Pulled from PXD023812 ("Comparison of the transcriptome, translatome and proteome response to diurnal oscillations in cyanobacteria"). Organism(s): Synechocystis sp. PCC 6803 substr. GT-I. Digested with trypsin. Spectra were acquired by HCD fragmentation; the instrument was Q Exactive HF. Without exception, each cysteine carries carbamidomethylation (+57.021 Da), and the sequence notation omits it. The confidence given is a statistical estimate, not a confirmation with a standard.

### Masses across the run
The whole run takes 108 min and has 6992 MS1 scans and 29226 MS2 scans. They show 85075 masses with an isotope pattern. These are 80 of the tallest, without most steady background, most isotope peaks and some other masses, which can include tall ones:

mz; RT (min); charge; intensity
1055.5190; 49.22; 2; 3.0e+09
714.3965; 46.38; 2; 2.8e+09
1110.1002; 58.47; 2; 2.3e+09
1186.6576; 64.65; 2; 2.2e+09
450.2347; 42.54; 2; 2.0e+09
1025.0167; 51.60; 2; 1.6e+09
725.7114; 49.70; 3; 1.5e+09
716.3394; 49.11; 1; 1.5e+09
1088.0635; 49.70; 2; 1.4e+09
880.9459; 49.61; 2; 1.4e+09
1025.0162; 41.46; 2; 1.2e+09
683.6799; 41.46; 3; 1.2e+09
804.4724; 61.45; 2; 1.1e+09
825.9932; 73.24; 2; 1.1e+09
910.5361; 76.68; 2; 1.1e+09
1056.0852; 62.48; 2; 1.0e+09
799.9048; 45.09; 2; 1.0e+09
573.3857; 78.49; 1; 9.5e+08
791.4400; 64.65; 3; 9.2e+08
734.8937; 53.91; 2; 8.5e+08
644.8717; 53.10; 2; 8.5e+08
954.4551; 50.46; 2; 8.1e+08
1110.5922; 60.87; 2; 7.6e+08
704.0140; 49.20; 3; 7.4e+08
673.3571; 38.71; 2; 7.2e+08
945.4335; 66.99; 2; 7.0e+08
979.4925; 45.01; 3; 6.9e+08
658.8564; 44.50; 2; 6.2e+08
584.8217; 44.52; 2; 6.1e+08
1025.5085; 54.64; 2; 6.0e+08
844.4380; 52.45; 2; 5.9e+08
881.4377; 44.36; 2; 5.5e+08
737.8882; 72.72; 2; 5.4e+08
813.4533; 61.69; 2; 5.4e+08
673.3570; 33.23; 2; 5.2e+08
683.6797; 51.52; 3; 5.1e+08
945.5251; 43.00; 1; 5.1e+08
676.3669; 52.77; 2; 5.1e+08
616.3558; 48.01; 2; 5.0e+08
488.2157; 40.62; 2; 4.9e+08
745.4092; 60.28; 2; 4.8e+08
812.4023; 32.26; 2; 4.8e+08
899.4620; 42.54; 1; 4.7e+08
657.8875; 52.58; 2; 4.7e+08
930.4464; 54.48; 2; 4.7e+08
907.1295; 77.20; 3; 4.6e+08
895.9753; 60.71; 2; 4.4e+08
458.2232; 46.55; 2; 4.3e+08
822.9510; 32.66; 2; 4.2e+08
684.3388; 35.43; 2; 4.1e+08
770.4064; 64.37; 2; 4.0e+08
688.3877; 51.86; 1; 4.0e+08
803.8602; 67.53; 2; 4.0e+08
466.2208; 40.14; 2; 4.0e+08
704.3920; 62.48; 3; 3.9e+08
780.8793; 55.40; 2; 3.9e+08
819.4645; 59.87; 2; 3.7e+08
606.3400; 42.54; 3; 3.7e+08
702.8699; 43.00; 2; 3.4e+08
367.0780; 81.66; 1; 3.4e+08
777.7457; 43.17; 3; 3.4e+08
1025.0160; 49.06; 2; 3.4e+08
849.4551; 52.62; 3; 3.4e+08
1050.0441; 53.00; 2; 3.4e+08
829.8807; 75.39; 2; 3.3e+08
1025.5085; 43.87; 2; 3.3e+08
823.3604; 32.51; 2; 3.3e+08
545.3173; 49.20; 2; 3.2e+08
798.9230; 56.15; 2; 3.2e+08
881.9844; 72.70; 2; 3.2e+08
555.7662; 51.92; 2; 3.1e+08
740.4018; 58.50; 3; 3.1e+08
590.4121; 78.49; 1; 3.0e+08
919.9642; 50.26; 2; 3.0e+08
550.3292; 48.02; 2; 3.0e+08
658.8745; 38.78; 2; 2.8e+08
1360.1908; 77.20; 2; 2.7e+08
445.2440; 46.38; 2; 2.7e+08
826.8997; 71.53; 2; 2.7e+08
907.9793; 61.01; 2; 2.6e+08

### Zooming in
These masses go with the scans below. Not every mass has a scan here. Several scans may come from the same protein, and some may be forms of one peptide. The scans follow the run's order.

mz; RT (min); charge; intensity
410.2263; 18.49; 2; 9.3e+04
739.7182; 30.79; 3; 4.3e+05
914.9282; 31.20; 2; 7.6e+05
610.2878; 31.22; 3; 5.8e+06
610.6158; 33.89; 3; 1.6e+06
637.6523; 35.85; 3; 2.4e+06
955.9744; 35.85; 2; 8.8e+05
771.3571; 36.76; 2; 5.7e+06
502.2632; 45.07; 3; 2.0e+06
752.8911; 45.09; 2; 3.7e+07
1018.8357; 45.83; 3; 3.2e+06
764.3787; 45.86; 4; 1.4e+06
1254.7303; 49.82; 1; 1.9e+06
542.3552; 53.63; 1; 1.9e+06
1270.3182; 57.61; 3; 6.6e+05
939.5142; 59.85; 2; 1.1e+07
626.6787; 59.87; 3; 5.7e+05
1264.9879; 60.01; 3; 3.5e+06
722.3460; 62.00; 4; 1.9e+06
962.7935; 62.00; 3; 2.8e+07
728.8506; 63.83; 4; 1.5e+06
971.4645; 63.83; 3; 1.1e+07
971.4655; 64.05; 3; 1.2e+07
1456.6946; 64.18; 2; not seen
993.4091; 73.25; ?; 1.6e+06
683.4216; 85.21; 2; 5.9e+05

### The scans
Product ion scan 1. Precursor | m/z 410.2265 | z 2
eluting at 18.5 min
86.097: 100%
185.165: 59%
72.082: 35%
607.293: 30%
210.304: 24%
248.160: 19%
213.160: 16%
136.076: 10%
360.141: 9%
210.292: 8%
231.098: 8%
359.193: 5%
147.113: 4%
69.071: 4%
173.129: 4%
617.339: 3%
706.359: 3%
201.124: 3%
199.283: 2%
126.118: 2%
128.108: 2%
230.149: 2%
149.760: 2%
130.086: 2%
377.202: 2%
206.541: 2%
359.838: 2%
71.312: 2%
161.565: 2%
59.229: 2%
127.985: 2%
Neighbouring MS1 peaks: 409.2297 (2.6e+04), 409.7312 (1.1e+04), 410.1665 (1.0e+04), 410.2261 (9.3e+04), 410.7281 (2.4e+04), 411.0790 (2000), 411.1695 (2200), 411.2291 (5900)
Candidates:
  IVTEETK: 0.99
Marked peaks: imm. V at 72.08, imm. L/I at 86.10, y1-NH3 at 130.09, y1 at 147.11, internal VT-CO at 173.13, a2 at 185.17, internal VT at 201.12, b2 at 213.16, y2-H2O at 230.15, internal TE at 231.10, y2 at 248.16, y3-H2O at 359.19, internal TEE at 360.14, y3 at 377.20, y5 at 607.29, y6 at 706.36

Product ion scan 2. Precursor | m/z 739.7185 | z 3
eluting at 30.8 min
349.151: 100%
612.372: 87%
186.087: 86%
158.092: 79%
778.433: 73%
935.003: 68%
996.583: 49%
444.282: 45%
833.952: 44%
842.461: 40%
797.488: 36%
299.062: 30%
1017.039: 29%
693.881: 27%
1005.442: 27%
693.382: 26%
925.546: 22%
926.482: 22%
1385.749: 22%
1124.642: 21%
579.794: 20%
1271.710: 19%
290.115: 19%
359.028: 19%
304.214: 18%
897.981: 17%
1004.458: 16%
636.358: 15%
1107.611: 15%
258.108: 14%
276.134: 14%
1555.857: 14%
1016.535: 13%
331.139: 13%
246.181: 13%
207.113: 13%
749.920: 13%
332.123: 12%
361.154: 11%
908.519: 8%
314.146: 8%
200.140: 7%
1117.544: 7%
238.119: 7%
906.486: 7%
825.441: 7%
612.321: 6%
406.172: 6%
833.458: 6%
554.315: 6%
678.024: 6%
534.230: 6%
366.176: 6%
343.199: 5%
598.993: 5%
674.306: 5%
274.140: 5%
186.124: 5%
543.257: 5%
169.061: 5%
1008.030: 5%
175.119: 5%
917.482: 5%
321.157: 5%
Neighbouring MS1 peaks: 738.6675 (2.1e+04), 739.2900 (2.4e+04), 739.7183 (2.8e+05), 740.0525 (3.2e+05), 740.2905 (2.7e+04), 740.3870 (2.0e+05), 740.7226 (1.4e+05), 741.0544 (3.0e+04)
Candidates:
  NAYGQQGLNFQAQGKPAPTVK: 0.99
Marked peaks: a2 at 158.09, b2-NH3 at 169.06, b2 at 186.09, internal GK at 186.12, y2 at 246.18, internal FQ at 276.13, internal GQQ at 314.15, a3 at 321.16, b3-H2O at 331.14, b3-NH3 at 332.12, b3 at 349.15, b4 at 406.17, y4 at 444.28, b5 at 534.23, y11-NH3^2+ at 554.32, y6 at 612.37, y12^2+ at 636.36, y19^3+ at 678.02, y13^2+ at 693.38, y13^2+ M+1 at 693.88, y14^2+ at 749.92, y15^2+ at 778.43, y8 at 797.49, y16-H2O^2+ at 833.46, y16-NH3^2+ at 833.95, y16^2+ at 842.46, y17-NH3^2+ at 897.98, y17^2+ at 906.49, y9-NH3 at 908.52, y9 at 925.55, y18-NH3^2+ at 926.48, y18^2+ at 935.00, y10 at 996.58, y19-NH3^2+ at 1008.03, y19^2+ at 1016.54, y19^2+ M+1 at 1017.04, y11-NH3 at 1107.61, y11 at 1124.64, y12 at 1271.71, y13 at 1385.75, y15 at 1555.86

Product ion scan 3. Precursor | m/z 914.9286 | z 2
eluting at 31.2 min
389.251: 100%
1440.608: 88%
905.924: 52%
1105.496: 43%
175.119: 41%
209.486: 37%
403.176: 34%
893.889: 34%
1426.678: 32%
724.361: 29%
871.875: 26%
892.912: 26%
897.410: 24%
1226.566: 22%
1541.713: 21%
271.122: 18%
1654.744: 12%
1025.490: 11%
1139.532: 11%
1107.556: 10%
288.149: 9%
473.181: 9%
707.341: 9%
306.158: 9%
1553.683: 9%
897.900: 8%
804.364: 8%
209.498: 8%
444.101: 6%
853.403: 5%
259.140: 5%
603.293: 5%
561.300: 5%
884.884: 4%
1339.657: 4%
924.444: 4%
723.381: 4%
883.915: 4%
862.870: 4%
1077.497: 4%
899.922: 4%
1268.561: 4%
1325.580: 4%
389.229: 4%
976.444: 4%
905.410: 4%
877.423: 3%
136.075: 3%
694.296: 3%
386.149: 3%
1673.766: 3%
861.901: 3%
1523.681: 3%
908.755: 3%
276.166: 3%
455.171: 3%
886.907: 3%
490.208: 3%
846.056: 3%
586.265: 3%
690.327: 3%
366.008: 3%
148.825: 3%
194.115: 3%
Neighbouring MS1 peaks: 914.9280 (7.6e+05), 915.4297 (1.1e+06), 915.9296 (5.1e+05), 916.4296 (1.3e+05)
Candidates:
  MRDSISNTAEYGDLTR: 0.99
Marked peaks: imm. Y at 136.08, y1 at 175.12, y2-NH3 at 259.14, b2-NH3 at 271.12, y2 at 276.17, b2 at 288.15, b3-NH3 at 386.15, y3 at 389.25, b3 at 403.18, b4-NH3 at 473.18, b4 at 490.21, y5 at 561.30, b5-NH3 at 586.27, b5 at 603.29, b6 at 690.33, y6-NH3 at 707.34, y6 at 724.36, b7 at 804.36, y7 at 853.40, a8 at 877.42, b8 at 905.41, precursor-H2O^2+ at 905.92, y8 at 924.44, b9 at 976.44, y9 at 1025.49, a10 at 1077.50, b10 at 1105.50, y10 at 1139.53, y11 at 1226.57, b11 at 1268.56, b12 at 1325.58, y12 at 1339.66, y13 at 1426.68, b13 at 1440.61, y14 at 1541.71, b14 at 1553.68, b15 at 1654.74

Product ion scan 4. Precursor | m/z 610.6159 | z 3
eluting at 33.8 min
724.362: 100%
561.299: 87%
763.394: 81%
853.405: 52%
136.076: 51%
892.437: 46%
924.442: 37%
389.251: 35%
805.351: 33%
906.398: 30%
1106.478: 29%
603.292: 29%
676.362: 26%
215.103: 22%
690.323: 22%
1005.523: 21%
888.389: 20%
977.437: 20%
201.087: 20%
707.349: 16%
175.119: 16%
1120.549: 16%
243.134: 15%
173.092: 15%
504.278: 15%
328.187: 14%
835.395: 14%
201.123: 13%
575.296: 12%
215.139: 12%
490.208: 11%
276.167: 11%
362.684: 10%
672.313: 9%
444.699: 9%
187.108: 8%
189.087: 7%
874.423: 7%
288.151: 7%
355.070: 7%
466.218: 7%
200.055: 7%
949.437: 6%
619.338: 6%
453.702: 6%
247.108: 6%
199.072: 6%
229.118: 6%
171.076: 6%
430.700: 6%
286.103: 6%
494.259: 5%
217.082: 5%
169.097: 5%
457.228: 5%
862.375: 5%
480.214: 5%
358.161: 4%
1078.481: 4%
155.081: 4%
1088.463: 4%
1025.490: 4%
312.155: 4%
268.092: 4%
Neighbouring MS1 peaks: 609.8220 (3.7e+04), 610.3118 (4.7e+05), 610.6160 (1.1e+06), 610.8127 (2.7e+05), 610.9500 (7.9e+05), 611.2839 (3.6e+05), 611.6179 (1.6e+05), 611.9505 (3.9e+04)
Relative to scan 3, the neutral mass is about 0.98 Da heavier. The peaks in common include scan 3's y1, y2, y3, y5, y6, y7, y8 and y9. Shifted by that mass: that scan's b7 to 805.35, b8 to 906.40, b9 to 977.44, b10 to 1106.48.
Candidates:
  MRDSISN(+0.98)TAEYGDLTR: 0.99
Marked peaks: imm. Y at 136.08, internal TA-H2O at 155.08, internal TA at 173.09, y1 at 175.12, internal N(+0.98)T-CO at 189.09, internal N(+0.98)T-H2O at 199.07, internal AE at 201.09, internal SI at 201.12, internal LT at 215.14, internal N(+0.98)T at 217.08, internal DL at 229.12, y2 at 276.17, b2 at 288.15, y6^2+ at 362.68, y3 at 389.25, b8-H2O^2+ at 444.70, b8^2+ at 453.70, b9-H2O^2+ at 480.21, b4 at 490.21, y4 at 504.28, y5 at 561.30, a5 at 575.30, b5 at 603.29, b6-H2O at 672.31, b6 at 690.32, y6 at 724.36, b7 at 805.35, y7-H2O at 835.40, y7 at 853.41, b8-H2O at 888.39, b8 at 906.40, y8 at 924.44, a9 at 949.44, b9 at 977.44, y9 at 1025.49, a10 at 1078.48, b10-H2O at 1088.46, b10 at 1106.48

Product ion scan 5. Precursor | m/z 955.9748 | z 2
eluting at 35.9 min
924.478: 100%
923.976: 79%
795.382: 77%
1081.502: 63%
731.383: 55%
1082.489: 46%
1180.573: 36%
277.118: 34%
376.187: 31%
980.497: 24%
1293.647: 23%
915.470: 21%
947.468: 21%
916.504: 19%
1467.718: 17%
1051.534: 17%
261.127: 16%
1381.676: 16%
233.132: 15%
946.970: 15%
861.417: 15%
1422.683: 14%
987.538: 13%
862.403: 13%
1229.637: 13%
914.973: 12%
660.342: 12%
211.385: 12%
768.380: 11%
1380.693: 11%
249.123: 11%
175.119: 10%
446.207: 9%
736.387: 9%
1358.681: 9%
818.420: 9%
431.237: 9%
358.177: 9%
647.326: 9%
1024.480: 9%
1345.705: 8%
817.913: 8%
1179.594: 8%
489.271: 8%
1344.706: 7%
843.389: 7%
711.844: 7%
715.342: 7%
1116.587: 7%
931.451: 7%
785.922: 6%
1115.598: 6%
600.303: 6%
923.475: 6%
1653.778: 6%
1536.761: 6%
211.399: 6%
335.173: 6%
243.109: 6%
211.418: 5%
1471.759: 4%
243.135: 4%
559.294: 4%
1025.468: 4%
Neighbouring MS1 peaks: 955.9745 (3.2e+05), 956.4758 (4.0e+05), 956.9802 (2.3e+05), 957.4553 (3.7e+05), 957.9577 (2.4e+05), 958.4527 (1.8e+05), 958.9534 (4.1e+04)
Candidates:
  EFVLENQAGKPGFTAM(+15.99)R: 0.98
Marked peaks: y1 at 175.12, a2 at 249.12, b2 at 277.12, b3-H2O at 358.18, b3 at 376.19, b4 at 489.27, b5-H2O at 600.30, y12^2+ at 647.33, y13^2+ at 711.84, y7-CH4SO at 731.38, y14-CH4SO^2+ at 736.39, y14^2+ at 768.38, y15-CH4SO^2+ at 785.92, y7 at 795.38, y15^2+ at 817.91, y15^2+ M+1 at 818.42, b7-NH3 at 843.39, y9-CH4SO at 916.50, y8 at 923.48, precursor-CH4SO^2+ at 923.98, precursor-CH4SO^2+ M+1 at 924.48, b8 at 931.45, precursor-H2O^2+ at 946.97, precursor-NH3^2+ at 947.47, y9 at 980.50, y10-CH4SO at 987.54, y10 at 1051.53, y11-CH4SO at 1115.60, y11 at 1179.59, y12-CH4SO at 1229.64, y12 at 1293.65, y13-CH4SO at 1358.68, y13 at 1422.68, y14-CH4SO at 1471.76
Likely co-fragmented peptide: M(+15.99)LGQSSLVGYSNTQAANR, charge 2, m/z 956.96; its peaks: b2 at 261.13, y4 at 431.24, b4 at 446.21, y5 at 559.29, y6 at 660.34, y8 at 861.42, y9 at 1024.48, y10 at 1081.50, y11 at 1180.57, y13 at 1380.69, y14 at 1467.72

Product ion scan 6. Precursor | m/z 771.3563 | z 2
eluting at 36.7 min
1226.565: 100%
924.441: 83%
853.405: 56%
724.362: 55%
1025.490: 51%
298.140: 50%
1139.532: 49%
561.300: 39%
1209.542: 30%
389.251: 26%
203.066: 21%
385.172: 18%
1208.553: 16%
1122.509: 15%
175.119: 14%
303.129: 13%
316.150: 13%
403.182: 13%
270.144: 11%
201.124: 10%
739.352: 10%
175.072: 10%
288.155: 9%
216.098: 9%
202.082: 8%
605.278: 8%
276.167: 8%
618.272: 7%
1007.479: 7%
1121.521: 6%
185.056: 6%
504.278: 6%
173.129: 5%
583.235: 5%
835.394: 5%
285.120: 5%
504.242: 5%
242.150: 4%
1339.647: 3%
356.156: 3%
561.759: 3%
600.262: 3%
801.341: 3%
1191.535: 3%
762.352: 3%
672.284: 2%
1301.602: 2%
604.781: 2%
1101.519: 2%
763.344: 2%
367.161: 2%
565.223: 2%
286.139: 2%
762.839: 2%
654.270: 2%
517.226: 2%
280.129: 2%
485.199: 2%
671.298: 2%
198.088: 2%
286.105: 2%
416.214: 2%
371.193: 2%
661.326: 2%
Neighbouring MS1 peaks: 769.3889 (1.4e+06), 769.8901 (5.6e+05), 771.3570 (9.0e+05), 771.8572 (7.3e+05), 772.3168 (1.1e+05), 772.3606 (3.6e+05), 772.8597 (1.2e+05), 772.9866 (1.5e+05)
Relative to scan 3, this peptide measures about 287.14 Da lighter. The peaks in common include that scan's y5, y6, y7, y8, y9, y10, y11 and y12. Shifted by that mass: that scan's b4 to 203.07 (b2 here), b5 to 316.15 (b3 here), b6 to 403.18 (b4 here), b7 to 517.23 (b5 here), b8 to 618.27 (b6 here).
Candidates:
  DSISNTAEYGDLTR: 0.99
Marked peaks: internal SI-CO at 173.13, a2 at 175.07, y1 at 175.12, b2-H2O at 185.06, internal NT-H2O at 198.09, internal SI at 201.12, internal SN at 202.08, b2 at 203.07, internal NT at 216.10, y2 at 276.17, internal SNT-H2O at 285.12, internal GDL at 286.14, a3 at 288.16, b3-H2O at 298.14, internal SNT at 303.13, b3 at 316.15, b4-H2O at 385.17, y3 at 389.25, b4 at 403.18, internal ISNT at 416.21, y9-H2O^2+ at 504.24, y4 at 504.28, b5 at 517.23, y5 at 561.30, y10-NH3^2+ at 561.76, b6-H2O at 600.26, y11-H2O^2+ at 604.78, y11-NH3^2+ at 605.28, b6 at 618.27, y12-H2O^2+ at 661.33, b7-H2O at 671.30, b7-NH3 at 672.28, y6 at 724.36, precursor-H2O^2+ at 762.35, precursor-NH3^2+ at 762.84, precursor-NH3^2+ M+1 at 763.34, y7-H2O at 835.39, y7 at 853.41, y8 at 924.44, y9-H2O at 1007.48, y9 at 1025.49, y10-H2O at 1121.52, y10-NH3 at 1122.51, y10 at 1139.53, y11-H2O at 1208.55, y11-NH3 at 1209.54, y11 at 1226.57, y12 at 1339.65

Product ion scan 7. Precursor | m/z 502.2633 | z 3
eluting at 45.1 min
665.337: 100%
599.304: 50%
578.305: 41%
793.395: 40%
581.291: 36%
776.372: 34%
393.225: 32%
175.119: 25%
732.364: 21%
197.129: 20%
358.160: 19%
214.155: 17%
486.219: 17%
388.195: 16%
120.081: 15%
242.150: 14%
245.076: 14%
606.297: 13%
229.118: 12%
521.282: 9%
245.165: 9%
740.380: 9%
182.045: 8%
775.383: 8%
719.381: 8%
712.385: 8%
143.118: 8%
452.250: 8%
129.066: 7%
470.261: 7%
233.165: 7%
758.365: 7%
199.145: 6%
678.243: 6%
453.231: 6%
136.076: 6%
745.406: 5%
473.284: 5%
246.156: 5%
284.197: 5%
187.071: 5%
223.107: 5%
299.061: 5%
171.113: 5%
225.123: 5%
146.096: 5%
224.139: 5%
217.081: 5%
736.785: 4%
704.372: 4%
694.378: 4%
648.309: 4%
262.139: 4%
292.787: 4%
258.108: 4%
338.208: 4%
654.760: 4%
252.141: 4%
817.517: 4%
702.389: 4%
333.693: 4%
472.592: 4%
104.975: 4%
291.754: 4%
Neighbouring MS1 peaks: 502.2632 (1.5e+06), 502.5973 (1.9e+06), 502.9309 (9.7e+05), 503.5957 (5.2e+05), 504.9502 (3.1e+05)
Candidates:
  QILDEIQSGQFAR: 0.99
Marked peaks: imm. F at 120.08, y1 at 175.12, a2 at 214.16, internal DE-CO at 217.08, b2-H2O at 224.14, b2-NH3 at 225.12, internal LD at 229.12, b2 at 242.15, internal DE at 245.08, y2 at 246.16, b3-NH3 at 338.21, internal LDE at 358.16, y7-H2O^2+ at 388.20, y3 at 393.23, b4-H2O at 452.25, b4-NH3 at 453.23, b4 at 470.26, internal DEIQ at 486.22, y4 at 521.28, y5 at 578.31, b5-H2O at 581.29, b5 at 599.30, y6-NH3 at 648.31, y6 at 665.34, b6-H2O at 694.38, b6 at 712.39, y7-H2O at 775.38, y7-NH3 at 776.37, y7 at 793.40

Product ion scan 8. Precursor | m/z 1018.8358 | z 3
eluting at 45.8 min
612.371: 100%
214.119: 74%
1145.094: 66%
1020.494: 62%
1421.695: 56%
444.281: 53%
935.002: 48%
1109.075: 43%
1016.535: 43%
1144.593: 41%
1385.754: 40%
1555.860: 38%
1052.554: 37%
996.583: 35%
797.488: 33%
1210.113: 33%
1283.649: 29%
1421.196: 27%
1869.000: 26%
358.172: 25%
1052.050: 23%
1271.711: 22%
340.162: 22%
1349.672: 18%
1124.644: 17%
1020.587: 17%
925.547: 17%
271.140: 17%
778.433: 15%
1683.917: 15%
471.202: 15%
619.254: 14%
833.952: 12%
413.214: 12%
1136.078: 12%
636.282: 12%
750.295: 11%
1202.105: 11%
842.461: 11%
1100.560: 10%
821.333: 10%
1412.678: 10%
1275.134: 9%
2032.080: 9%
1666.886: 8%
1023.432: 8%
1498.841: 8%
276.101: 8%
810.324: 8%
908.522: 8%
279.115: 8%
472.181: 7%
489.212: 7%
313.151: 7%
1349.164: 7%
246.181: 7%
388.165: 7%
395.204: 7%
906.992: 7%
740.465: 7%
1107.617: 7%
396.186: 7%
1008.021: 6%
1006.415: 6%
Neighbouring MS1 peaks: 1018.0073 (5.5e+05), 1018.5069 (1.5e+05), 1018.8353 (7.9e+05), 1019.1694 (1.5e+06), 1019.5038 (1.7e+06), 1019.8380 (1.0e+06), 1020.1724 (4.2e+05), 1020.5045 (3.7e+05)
Relative to scan 2, the neutral mass is about 837.35 Da heavier. Shared peaks include scan 2's y11, y12, y13, y15, y15^2+, y16^2+, y18^2+ and y19^2+. Shifted by that mass: that scan's b2 to 1023.43 (b10 here).
Candidates:
  NVGSMFMANAYGQQGLNFQAQGKPAPTVK: 0.99
Marked peaks: b2 at 214.12, y2 at 246.18, b3 at 271.14, internal GSM at 276.10, internal MF at 279.12, b4-H2O at 340.16, b4 at 358.17, internal MANA at 388.17, internal QGLN at 413.21, y4 at 444.28, b5-H2O at 471.20, b5-NH3 at 472.18, b5 at 489.21, y6 at 612.37, b6-NH3 at 619.25, b6 at 636.28, y7 at 740.47, b7-NH3 at 750.30, y15^2+ at 778.43, y8 at 797.49, b8-NH3 at 821.33, y16-NH3^2+ at 833.95, y16^2+ at 842.46, y9-NH3 at 908.52, y9 at 925.55, y18^2+ at 935.00, y10 at 996.58, b10-NH3 at 1006.42, y19-NH3^2+ at 1008.02, y19^2+ at 1016.54, b10 at 1023.43, y20^2+ at 1052.05, y20^2+ M+1 at 1052.55, y21-NH3^2+ at 1100.56, y11-NH3 at 1107.62, y21^2+ at 1109.08, y11 at 1124.64, y22-NH3^2+ at 1136.08, y22^2+ at 1144.59, y22^2+ M+1 at 1145.09, y23^2+ at 1210.11, y12 at 1271.71, y24-NH3^2+ at 1275.13, y24^2+ at 1283.65, y25^2+ at 1349.16, y25^2+ M+1 at 1349.67, y13 at 1385.75, y27-NH3^2+ at 1412.68, y27^2+ at 1421.20, y27^2+ M+1 at 1421.70, y14 at 1498.84, y15 at 1555.86, y16-NH3 at 1666.89, y16 at 1683.92, y18 at 1869.00

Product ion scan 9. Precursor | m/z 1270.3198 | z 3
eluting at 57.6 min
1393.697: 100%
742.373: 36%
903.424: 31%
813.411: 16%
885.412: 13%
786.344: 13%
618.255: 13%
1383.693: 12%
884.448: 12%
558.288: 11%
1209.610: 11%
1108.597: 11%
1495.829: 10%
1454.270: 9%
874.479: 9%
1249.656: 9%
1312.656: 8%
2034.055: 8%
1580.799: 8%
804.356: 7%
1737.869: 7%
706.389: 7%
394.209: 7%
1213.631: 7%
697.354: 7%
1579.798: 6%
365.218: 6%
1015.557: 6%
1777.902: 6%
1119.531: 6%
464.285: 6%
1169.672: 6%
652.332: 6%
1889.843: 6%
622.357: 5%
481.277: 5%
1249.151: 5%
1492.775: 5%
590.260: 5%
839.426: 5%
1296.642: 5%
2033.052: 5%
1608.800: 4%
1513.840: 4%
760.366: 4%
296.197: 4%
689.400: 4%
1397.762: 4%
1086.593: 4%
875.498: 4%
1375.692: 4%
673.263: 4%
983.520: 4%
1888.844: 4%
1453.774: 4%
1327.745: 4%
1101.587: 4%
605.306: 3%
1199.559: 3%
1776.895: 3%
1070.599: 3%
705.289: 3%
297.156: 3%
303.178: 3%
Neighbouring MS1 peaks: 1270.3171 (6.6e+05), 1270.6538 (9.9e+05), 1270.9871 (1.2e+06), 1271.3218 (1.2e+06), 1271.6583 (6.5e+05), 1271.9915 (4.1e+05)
Candidates:
  DGM(+15.99)AGGISVVPQAIAPQPAPVVSASVPSPEVAAPSPADQK: 0.99
Marked peaks: internal VVP at 296.20, internal PQA at 297.16, internal PAPV at 365.22, internal APQP at 394.21, internal PAPVV at 464.29, internal PQAIA at 481.28, y5 at 558.29, a7 at 590.26, y12^2+ at 605.31, b7 at 618.26, y14^2+ at 697.35, b8 at 705.29, y7 at 742.37, b9-H2O at 786.34, b9 at 804.36, y8 at 813.41, b10-CH4SO at 839.43, y9 at 884.45, b10-H2O at 885.41, b10 at 903.42, y10 at 983.52, y12 at 1209.61, y25^2+ at 1213.63, y26^2+ at 1249.15, y26^2+ M+1 at 1249.66, y13 at 1296.64, b14 at 1312.66, y14-H2O at 1375.69, b15 at 1383.69, y14 at 1393.70, y30^2+ at 1453.77, y30^2+ M+1 at 1454.27, y15 at 1492.78, y16 at 1579.80, y16 M+1 at 1580.80, b17 at 1608.80, y18 at 1737.87, b19 at 1776.90, b19 M+1 at 1777.90, y21 at 2033.05, y21 M+1 at 2034.06

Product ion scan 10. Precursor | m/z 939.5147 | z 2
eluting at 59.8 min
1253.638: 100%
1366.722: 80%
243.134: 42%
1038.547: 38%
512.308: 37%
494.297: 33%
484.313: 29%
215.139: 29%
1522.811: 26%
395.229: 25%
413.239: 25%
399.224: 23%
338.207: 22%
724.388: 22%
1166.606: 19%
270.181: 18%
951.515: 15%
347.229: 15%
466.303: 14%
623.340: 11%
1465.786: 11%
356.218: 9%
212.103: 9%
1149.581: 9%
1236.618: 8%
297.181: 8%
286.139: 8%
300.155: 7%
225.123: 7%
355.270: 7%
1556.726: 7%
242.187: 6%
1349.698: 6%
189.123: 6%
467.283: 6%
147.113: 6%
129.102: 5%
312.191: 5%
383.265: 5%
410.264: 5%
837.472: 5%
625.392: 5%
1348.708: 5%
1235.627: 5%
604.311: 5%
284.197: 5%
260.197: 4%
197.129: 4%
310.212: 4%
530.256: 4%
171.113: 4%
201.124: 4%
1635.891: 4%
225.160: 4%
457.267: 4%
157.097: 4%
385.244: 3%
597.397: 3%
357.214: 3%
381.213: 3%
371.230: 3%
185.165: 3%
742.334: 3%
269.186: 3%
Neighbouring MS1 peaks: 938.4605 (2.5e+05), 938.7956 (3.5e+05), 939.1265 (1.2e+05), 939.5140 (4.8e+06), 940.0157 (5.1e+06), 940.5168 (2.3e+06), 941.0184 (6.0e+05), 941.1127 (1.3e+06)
Candidates:
  ELLGVISQSNITEFSLK: 0.99
Marked peaks: y1-H2O at 129.10, y1 at 147.11, internal GV at 157.10, internal LG at 171.11, internal IS at 201.12, a2 at 215.14, b2-H2O at 225.12, y2-H2O at 242.19, b2 at 243.13, y2 at 260.20, internal LGV at 270.18, internal LLG at 284.20, b3-H2O at 338.21, y3 at 347.23, b3 at 356.22, internal GVIS at 357.21, internal LLGV at 383.27, a4 at 385.24, b4-H2O at 395.23, b4 at 413.24, a5 at 484.31, y4 at 494.30, b5 at 512.31, a6 at 597.40, y5 at 623.34, b6 at 625.39, y6 at 724.39, y7 at 837.47, y8 at 951.52, y9 at 1038.55, y10-NH3 at 1149.58, y10 at 1166.61, y11-H2O at 1235.63, y11-NH3 at 1236.62, y11 at 1253.64, y12-H2O at 1348.71, y12-NH3 at 1349.70, y12 at 1366.72, y13 at 1465.79, y14 at 1522.81, y15 at 1635.89

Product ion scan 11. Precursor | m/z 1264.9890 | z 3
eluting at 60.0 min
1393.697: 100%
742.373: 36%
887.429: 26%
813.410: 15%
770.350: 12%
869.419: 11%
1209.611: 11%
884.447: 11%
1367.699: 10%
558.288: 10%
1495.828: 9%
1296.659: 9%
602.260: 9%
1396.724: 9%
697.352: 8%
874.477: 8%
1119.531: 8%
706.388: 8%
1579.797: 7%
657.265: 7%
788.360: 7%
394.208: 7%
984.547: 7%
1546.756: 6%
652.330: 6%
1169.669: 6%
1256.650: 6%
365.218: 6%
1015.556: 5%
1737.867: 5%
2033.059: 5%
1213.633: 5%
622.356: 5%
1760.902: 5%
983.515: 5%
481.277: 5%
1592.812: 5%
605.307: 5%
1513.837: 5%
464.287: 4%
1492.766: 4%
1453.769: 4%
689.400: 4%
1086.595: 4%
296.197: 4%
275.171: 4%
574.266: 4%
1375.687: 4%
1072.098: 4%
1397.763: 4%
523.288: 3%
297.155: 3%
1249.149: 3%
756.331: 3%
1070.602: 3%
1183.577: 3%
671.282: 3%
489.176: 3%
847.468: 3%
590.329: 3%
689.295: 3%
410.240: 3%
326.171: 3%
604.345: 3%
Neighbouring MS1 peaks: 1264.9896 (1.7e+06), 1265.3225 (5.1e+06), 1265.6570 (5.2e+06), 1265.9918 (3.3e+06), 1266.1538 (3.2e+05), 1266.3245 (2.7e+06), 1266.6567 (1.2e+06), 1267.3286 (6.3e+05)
Relative to scan 9, the neutral mass is about 15.99 Da lighter. Shared peaks include that scan's y14^2+, y15, y16, y18, y21, y25^2+, y26^2+ and y30^2+. Moved by the same mass: that scan's b7 to 602.26, b8 to 689.30, b9 to 788.36, b10 to 887.43, b14 to 1296.66.
Candidates:
  DGMAGGISVVPQAIAPQPAPVVSASVPSPEVAAPSPADQK: 0.99
Marked peaks: y2 at 275.17, internal VVP at 296.20, internal PQA at 297.16, internal PEV at 326.17, internal PAPV at 365.22, internal APQP at 394.21, internal PQAI at 410.24, internal PAPVV at 464.29, internal PQAIA at 481.28, b6 at 489.18, y5 at 558.29, a7 at 574.27, internal PQPAPV at 590.33, b7 at 602.26, y12^2+ at 605.31, b8-H2O at 671.28, b8 at 689.30, y14^2+ at 697.35, y7 at 742.37, b9-H2O at 770.35, b9 at 788.36, y8 at 813.41, b10-H2O at 869.42, y9 at 884.45, b10 at 887.43, y10 at 983.52, b13 at 1183.58, y12 at 1209.61, y25^2+ at 1213.63, y26^2+ at 1249.15, b14 at 1296.66, b15 at 1367.70, y14-H2O at 1375.69, y14 at 1393.70, y29-NH3^2+ at 1396.72, y30^2+ at 1453.77, y15 at 1492.77, y16 at 1579.80, b17 at 1592.81, y18 at 1737.87, b19 at 1760.90, y21 at 2033.06

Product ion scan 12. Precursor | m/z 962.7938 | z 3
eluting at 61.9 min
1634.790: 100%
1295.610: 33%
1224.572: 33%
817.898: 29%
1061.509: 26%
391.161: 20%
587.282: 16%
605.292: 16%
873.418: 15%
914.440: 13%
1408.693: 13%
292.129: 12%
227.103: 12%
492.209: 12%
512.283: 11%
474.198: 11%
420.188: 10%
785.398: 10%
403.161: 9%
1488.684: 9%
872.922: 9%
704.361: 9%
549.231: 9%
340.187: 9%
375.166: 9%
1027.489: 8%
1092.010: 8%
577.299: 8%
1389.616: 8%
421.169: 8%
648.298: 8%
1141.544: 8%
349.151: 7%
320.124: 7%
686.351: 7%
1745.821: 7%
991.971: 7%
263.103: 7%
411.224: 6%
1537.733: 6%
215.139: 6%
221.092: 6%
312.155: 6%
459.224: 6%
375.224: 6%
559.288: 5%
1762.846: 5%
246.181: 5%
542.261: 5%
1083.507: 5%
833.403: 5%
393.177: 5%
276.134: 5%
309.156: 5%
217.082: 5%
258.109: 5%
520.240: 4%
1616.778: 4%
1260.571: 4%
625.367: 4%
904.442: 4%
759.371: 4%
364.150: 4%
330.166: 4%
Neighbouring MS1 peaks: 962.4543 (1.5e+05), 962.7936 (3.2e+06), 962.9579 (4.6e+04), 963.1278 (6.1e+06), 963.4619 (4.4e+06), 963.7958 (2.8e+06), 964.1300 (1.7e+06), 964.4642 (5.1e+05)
Candidates:
  AGFDTLVEAGYQPELAYFECLHEVK: 0.99
Marked peaks: internal TL at 215.14, internal DT at 217.08, internal GY at 221.09, internal PE at 227.10, y2 at 246.18, internal EAG at 258.11, internal FD at 263.10, b3 at 276.13, internal YQ at 292.13, internal DTL-H2O at 312.16, internal GFD at 320.12, internal DTL at 330.17, internal PEL at 340.19, internal GYQ at 349.15, internal FDT at 364.15, y3 at 375.22, b4 at 391.16, internal PELA at 411.22, internal AGYQ at 420.19, internal GFDT at 421.17, b5-H2O at 474.20, b5 at 492.21, y4 at 512.28, a6 at 577.30, b6-H2O at 587.28, b6 at 605.29, y5 at 625.37, b7-H2O at 686.35, b7 at 704.36, y6 at 785.40, y13^2+ at 817.90, b8 at 833.40, y14-H2O^2+ at 872.92, y14-NH3^2+ at 873.42, b9 at 904.44, y7 at 914.44, y16^2+ at 991.97, y17^2+ at 1027.49, y8 at 1061.51, y18^2+ at 1092.01, y19^2+ at 1141.54, y9 at 1224.57, y10 at 1295.61, y11 at 1408.69, y12 at 1537.73, y13-H2O at 1616.78, y13 at 1634.79, y14-NH3 at 1745.82, y14 at 1762.85

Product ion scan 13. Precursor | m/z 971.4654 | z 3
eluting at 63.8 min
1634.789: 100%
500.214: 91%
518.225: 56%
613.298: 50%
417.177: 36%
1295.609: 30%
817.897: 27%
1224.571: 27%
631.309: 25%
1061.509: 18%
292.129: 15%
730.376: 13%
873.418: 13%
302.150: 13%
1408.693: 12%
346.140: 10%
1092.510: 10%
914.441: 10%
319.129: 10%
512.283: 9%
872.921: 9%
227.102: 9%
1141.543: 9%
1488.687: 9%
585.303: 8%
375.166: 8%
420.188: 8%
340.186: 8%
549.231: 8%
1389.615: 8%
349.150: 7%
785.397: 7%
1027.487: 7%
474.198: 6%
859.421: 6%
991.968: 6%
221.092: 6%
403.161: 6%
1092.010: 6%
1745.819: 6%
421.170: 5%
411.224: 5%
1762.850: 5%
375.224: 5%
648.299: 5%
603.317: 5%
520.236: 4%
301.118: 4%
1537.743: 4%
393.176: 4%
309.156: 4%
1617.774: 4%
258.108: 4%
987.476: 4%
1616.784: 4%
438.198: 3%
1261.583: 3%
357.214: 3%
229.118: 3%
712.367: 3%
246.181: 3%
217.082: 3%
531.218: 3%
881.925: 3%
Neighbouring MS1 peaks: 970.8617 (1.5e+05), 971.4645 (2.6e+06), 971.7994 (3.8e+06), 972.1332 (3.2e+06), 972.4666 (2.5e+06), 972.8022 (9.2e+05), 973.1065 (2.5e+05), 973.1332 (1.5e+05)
Relative to scan 12, the neutral mass is about 26.01 Da heavier. Shared peaks include scan 12's y12, y13, y13^2+, y14, y16^2+, y17^2+, y18^2+ and y19^2+. Moved by the same mass: scan 12's b3 to 302.15, b4 to 417.18, b5 to 518.23, b6 to 631.31, b7 to 730.38.
Candidates:
  (+26.02)-AGFDTLVEAGYQPELAYFECLHEVK: 0.90
Marked peaks: internal DT at 217.08, internal GY at 221.09, internal PE at 227.10, internal VE at 229.12, y2 at 246.18, internal EAG at 258.11, internal YQ at 292.13, b3 at 302.15, internal PEL at 340.19, internal GYQ at 349.15, y3-H2O at 357.21, y3 at 375.22, internal PELA at 411.22, b4 at 417.18, internal AGYQ at 420.19, internal GFDT at 421.17, b5-H2O at 500.21, y4 at 512.28, b5 at 518.23, a6 at 603.32, b6-H2O at 613.30, b6 at 631.31, b7-H2O at 712.37, b7 at 730.38, y6 at 785.40, y13^2+ at 817.90, b8 at 859.42, y14-H2O^2+ at 872.92, y14-NH3^2+ at 873.42, y14^2+ at 881.93, y7 at 914.44, b10 at 987.48, y16^2+ at 991.97, y17^2+ at 1027.49, y8 at 1061.51, y18^2+ at 1092.01, y18^2+ M+1 at 1092.51, y19^2+ at 1141.54, y9 at 1224.57, b12-NH3 at 1261.58, y10 at 1295.61, y11 at 1408.69, y12 at 1537.74, y13-H2O at 1616.78, b15 at 1617.77, y13 at 1634.79, y14-NH3 at 1745.82, y14 at 1762.85

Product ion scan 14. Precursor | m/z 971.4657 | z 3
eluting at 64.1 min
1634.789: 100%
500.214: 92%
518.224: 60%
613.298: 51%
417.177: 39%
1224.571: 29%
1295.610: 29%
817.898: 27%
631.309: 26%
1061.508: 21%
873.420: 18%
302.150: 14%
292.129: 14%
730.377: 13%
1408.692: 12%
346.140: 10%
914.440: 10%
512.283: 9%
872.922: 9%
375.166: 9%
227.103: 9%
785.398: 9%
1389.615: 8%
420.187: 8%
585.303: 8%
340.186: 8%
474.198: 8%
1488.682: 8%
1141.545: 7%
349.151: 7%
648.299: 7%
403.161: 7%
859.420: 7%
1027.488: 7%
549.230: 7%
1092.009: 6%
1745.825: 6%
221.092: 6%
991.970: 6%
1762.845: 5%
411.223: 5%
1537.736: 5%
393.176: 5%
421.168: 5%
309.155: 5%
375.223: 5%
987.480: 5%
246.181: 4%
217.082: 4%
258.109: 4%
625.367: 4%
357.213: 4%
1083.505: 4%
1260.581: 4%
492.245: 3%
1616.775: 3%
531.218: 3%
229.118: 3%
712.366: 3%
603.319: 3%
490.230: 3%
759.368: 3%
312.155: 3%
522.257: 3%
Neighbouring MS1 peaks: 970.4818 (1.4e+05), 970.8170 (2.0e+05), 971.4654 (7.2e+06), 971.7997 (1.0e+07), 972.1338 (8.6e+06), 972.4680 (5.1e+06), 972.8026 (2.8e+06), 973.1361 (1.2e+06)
Same precursor as scan 13 and at about the same time. Recurring here: scan 13's y12, y13, y13^2+, y14, y16^2+, y17^2+, y18^2+ and y19^2+.
Candidates:
  (+26.02)-AGFDTLVEAGYQPELAYFECLHEVK: 0.90
Marked peaks: internal DT at 217.08, internal GY at 221.09, internal PE at 227.10, internal VE at 229.12, y2 at 246.18, internal EAG at 258.11, internal YQ at 292.13, b3 at 302.15, internal PEL at 340.19, internal GYQ at 349.15, y3-H2O at 357.21, y3 at 375.22, internal PELA at 411.22, b4 at 417.18, internal AGYQ at 420.19, a5 at 490.23, b5-H2O at 500.21, y4 at 512.28, b5 at 518.22, y8-H2O^2+ at 522.26, b6-H2O at 613.30, y5 at 625.37, b6 at 631.31, b7-H2O at 712.37, b7 at 730.38, y6 at 785.40, y13^2+ at 817.90, b8 at 859.42, y14-H2O^2+ at 872.92, y14-NH3^2+ at 873.42, y7 at 914.44, b10 at 987.48, y16^2+ at 991.97, y17^2+ at 1027.49, y8 at 1061.51, y18-NH3^2+ at 1083.51, y18^2+ at 1092.01, y19^2+ at 1141.55, y9 at 1224.57, b12-H2O at 1260.58, y10 at 1295.61, y11 at 1408.69, y12 at 1537.74, y13-H2O at 1616.78, y13 at 1634.79, y14-NH3 at 1745.83, y14 at 1762.85

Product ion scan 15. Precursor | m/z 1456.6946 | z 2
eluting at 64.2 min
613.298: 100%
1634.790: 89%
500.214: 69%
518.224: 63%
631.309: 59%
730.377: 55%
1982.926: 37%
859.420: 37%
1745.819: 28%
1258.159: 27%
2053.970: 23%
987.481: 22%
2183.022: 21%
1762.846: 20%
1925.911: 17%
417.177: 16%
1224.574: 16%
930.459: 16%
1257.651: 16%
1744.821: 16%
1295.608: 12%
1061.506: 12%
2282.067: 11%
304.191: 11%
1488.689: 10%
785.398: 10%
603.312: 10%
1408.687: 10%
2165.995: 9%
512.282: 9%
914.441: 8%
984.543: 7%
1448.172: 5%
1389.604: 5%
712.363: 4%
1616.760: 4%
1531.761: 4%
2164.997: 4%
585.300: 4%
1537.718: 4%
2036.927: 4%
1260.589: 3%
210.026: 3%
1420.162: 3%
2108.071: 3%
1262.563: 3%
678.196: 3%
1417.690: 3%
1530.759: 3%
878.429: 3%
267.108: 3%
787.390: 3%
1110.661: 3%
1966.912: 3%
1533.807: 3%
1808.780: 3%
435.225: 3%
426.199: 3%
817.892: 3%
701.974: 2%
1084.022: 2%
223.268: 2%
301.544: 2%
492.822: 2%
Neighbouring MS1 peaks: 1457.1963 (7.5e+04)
The same neutral mass as scan 13, at another charge and at about the same time. Recurring here: that scan's y7, y8, y9, y10, y11, y13, y13^2+ and y14.
Candidates:
  (+26.02)-AGFDTLVEAGYQPELAYFECLHEVK: 0.90
Marked peaks: internal HE at 267.11, b4 at 417.18, b5-H2O at 500.21, y4 at 512.28, b5 at 518.22, a6 at 603.31, b6-H2O at 613.30, b6 at 631.31, b7-H2O at 712.36, b7 at 730.38, y6 at 785.40, y13^2+ at 817.89, b8 at 859.42, y7 at 914.44, b9 at 930.46, b10 at 987.48, y8 at 1061.51, y9 at 1224.57, b12-H2O at 1260.59, y10 at 1295.61, y11 at 1408.69, precursor-NH3^2+ at 1448.17, y13 at 1634.79, y14-H2O at 1744.82, y14-NH3 at 1745.82, y14 at 1762.85, y15 at 1925.91, y16 at 1982.93, y17-NH3 at 2036.93, y17 at 2053.97, y18-H2O at 2165.00, y18-NH3 at 2166.00, y18 at 2183.02, y19 at 2282.07

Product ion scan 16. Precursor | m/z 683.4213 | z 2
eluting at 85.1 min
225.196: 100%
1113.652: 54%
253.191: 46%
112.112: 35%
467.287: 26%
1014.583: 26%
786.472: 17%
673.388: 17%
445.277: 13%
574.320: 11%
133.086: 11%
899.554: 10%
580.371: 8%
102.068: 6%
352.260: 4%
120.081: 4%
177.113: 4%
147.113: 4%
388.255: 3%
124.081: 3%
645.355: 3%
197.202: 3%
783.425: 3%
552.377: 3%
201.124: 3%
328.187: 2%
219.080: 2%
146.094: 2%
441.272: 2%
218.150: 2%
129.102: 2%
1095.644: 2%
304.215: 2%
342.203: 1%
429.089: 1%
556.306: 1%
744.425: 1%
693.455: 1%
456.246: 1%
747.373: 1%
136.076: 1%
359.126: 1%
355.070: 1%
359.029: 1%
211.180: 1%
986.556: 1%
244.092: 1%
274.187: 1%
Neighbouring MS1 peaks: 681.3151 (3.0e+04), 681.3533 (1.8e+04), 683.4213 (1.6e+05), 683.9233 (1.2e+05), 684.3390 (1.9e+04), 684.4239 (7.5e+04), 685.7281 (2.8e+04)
Candidates:
  (+26.02)-LIVDLIVEGGLAK: 0.75
  anything else: 0.25
Marked peaks: a1 at 112.11, y1-H2O at 129.10, y1 at 147.11, y2-NH3 at 201.12, y2 at 218.15, a2 at 225.20, internal EGG at 244.09, b2 at 253.19, internal IVD at 328.19, internal DLI at 342.20, b3 at 352.26, y4 at 388.26, y9-H2O^2+ at 441.27, y5 at 445.28, b4 at 467.29, a5 at 552.38, y6-H2O at 556.31, y6 at 574.32, b5 at 580.37, y7 at 673.39, b6 at 693.46, y8 at 786.47, y9 at 899.55, y10 at 1014.58, y11-H2O at 1095.64, y11 at 1113.65

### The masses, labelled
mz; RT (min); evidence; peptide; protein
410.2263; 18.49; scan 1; IVTEETK; ilvC
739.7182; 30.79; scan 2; NAYGQQGLNFQAQGKPAPTVK; Sll0588 protein (Q55862)
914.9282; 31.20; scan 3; MRDSISNTAEYGDLTR; ilvC
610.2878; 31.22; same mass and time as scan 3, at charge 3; MRDSISNTAEYGDLTR; ilvC
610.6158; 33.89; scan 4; MRDSISN(+0.98)TAEYGDLTR; ilvC
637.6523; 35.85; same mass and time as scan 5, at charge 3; EFVLENQAGKPGFTAM(+15.99)R; ilvC
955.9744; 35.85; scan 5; EFVLENQAGKPGFTAM(+15.99)R; ilvC
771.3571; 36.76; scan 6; DSISNTAEYGDLTR; ilvC
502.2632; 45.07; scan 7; QILDEIQSGQFAR; ilvC
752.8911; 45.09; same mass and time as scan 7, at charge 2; QILDEIQSGQFAR; ilvC
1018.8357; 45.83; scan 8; NVGSMFMANAYGQQGLNFQAQGKPAPTVK; Sll0588 protein (Q55862)
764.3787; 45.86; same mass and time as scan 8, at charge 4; NVGSMFMANAYGQQGLNFQAQGKPAPTVK; Sll0588 protein (Q55862)
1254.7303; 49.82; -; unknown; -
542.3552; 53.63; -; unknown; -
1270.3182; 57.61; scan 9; DGM(+15.99)AGGISVVPQAIAPQPAPVVSASVPSPEVAAPSPADQK; accB
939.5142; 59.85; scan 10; ELLGVISQSNITEFSLK; accB
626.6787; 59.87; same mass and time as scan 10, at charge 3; ELLGVISQSNITEFSLK; accB
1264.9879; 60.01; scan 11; DGMAGGISVVPQAIAPQPAPVVSASVPSPEVAAPSPADQK; accB
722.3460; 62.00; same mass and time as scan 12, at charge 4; AGFDTLVEAGYQPELAYFECLHEVK; ilvC
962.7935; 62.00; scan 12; AGFDTLVEAGYQPELAYFECLHEVK; ilvC
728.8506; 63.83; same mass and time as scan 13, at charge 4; (+26.02)-AGFDTLVEAGYQPELAYFECLHEVK; ilvC
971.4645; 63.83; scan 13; (+26.02)-AGFDTLVEAGYQPELAYFECLHEVK; ilvC
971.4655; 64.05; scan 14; (+26.02)-AGFDTLVEAGYQPELAYFECLHEVK; ilvC
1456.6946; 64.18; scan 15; (+26.02)-AGFDTLVEAGYQPELAYFECLHEVK; ilvC
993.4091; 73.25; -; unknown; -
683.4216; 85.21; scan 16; (+26.02)-LIVDLIVEGGLAK (uncertain); ilvC, if the peptide is right

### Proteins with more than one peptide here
- Scans 1, 3, 4, 5, 6, 7, 12, 13, 14 and 15: 6 peptides of Ketol-acid reductoisomerase (NADP(+)) (ilvC, P29107). These scans cover residues 209-233, 247-262, 266-272 and 277-306 of its 331 residues. Scan 16 may belong here too.
- Scans 2 and 8: 2 peptides of Sll0588 protein (sll0588, Q55862). These scans cover residues 56-84 of its 153 residues.
- Scans 9, 10 and 11: 2 peptides of Biotin carboxyl carrier protein of acetyl-CoA carboxylase (accB, Q55120). These scans cover residues 10-26 and 37-76 of its 154 residues.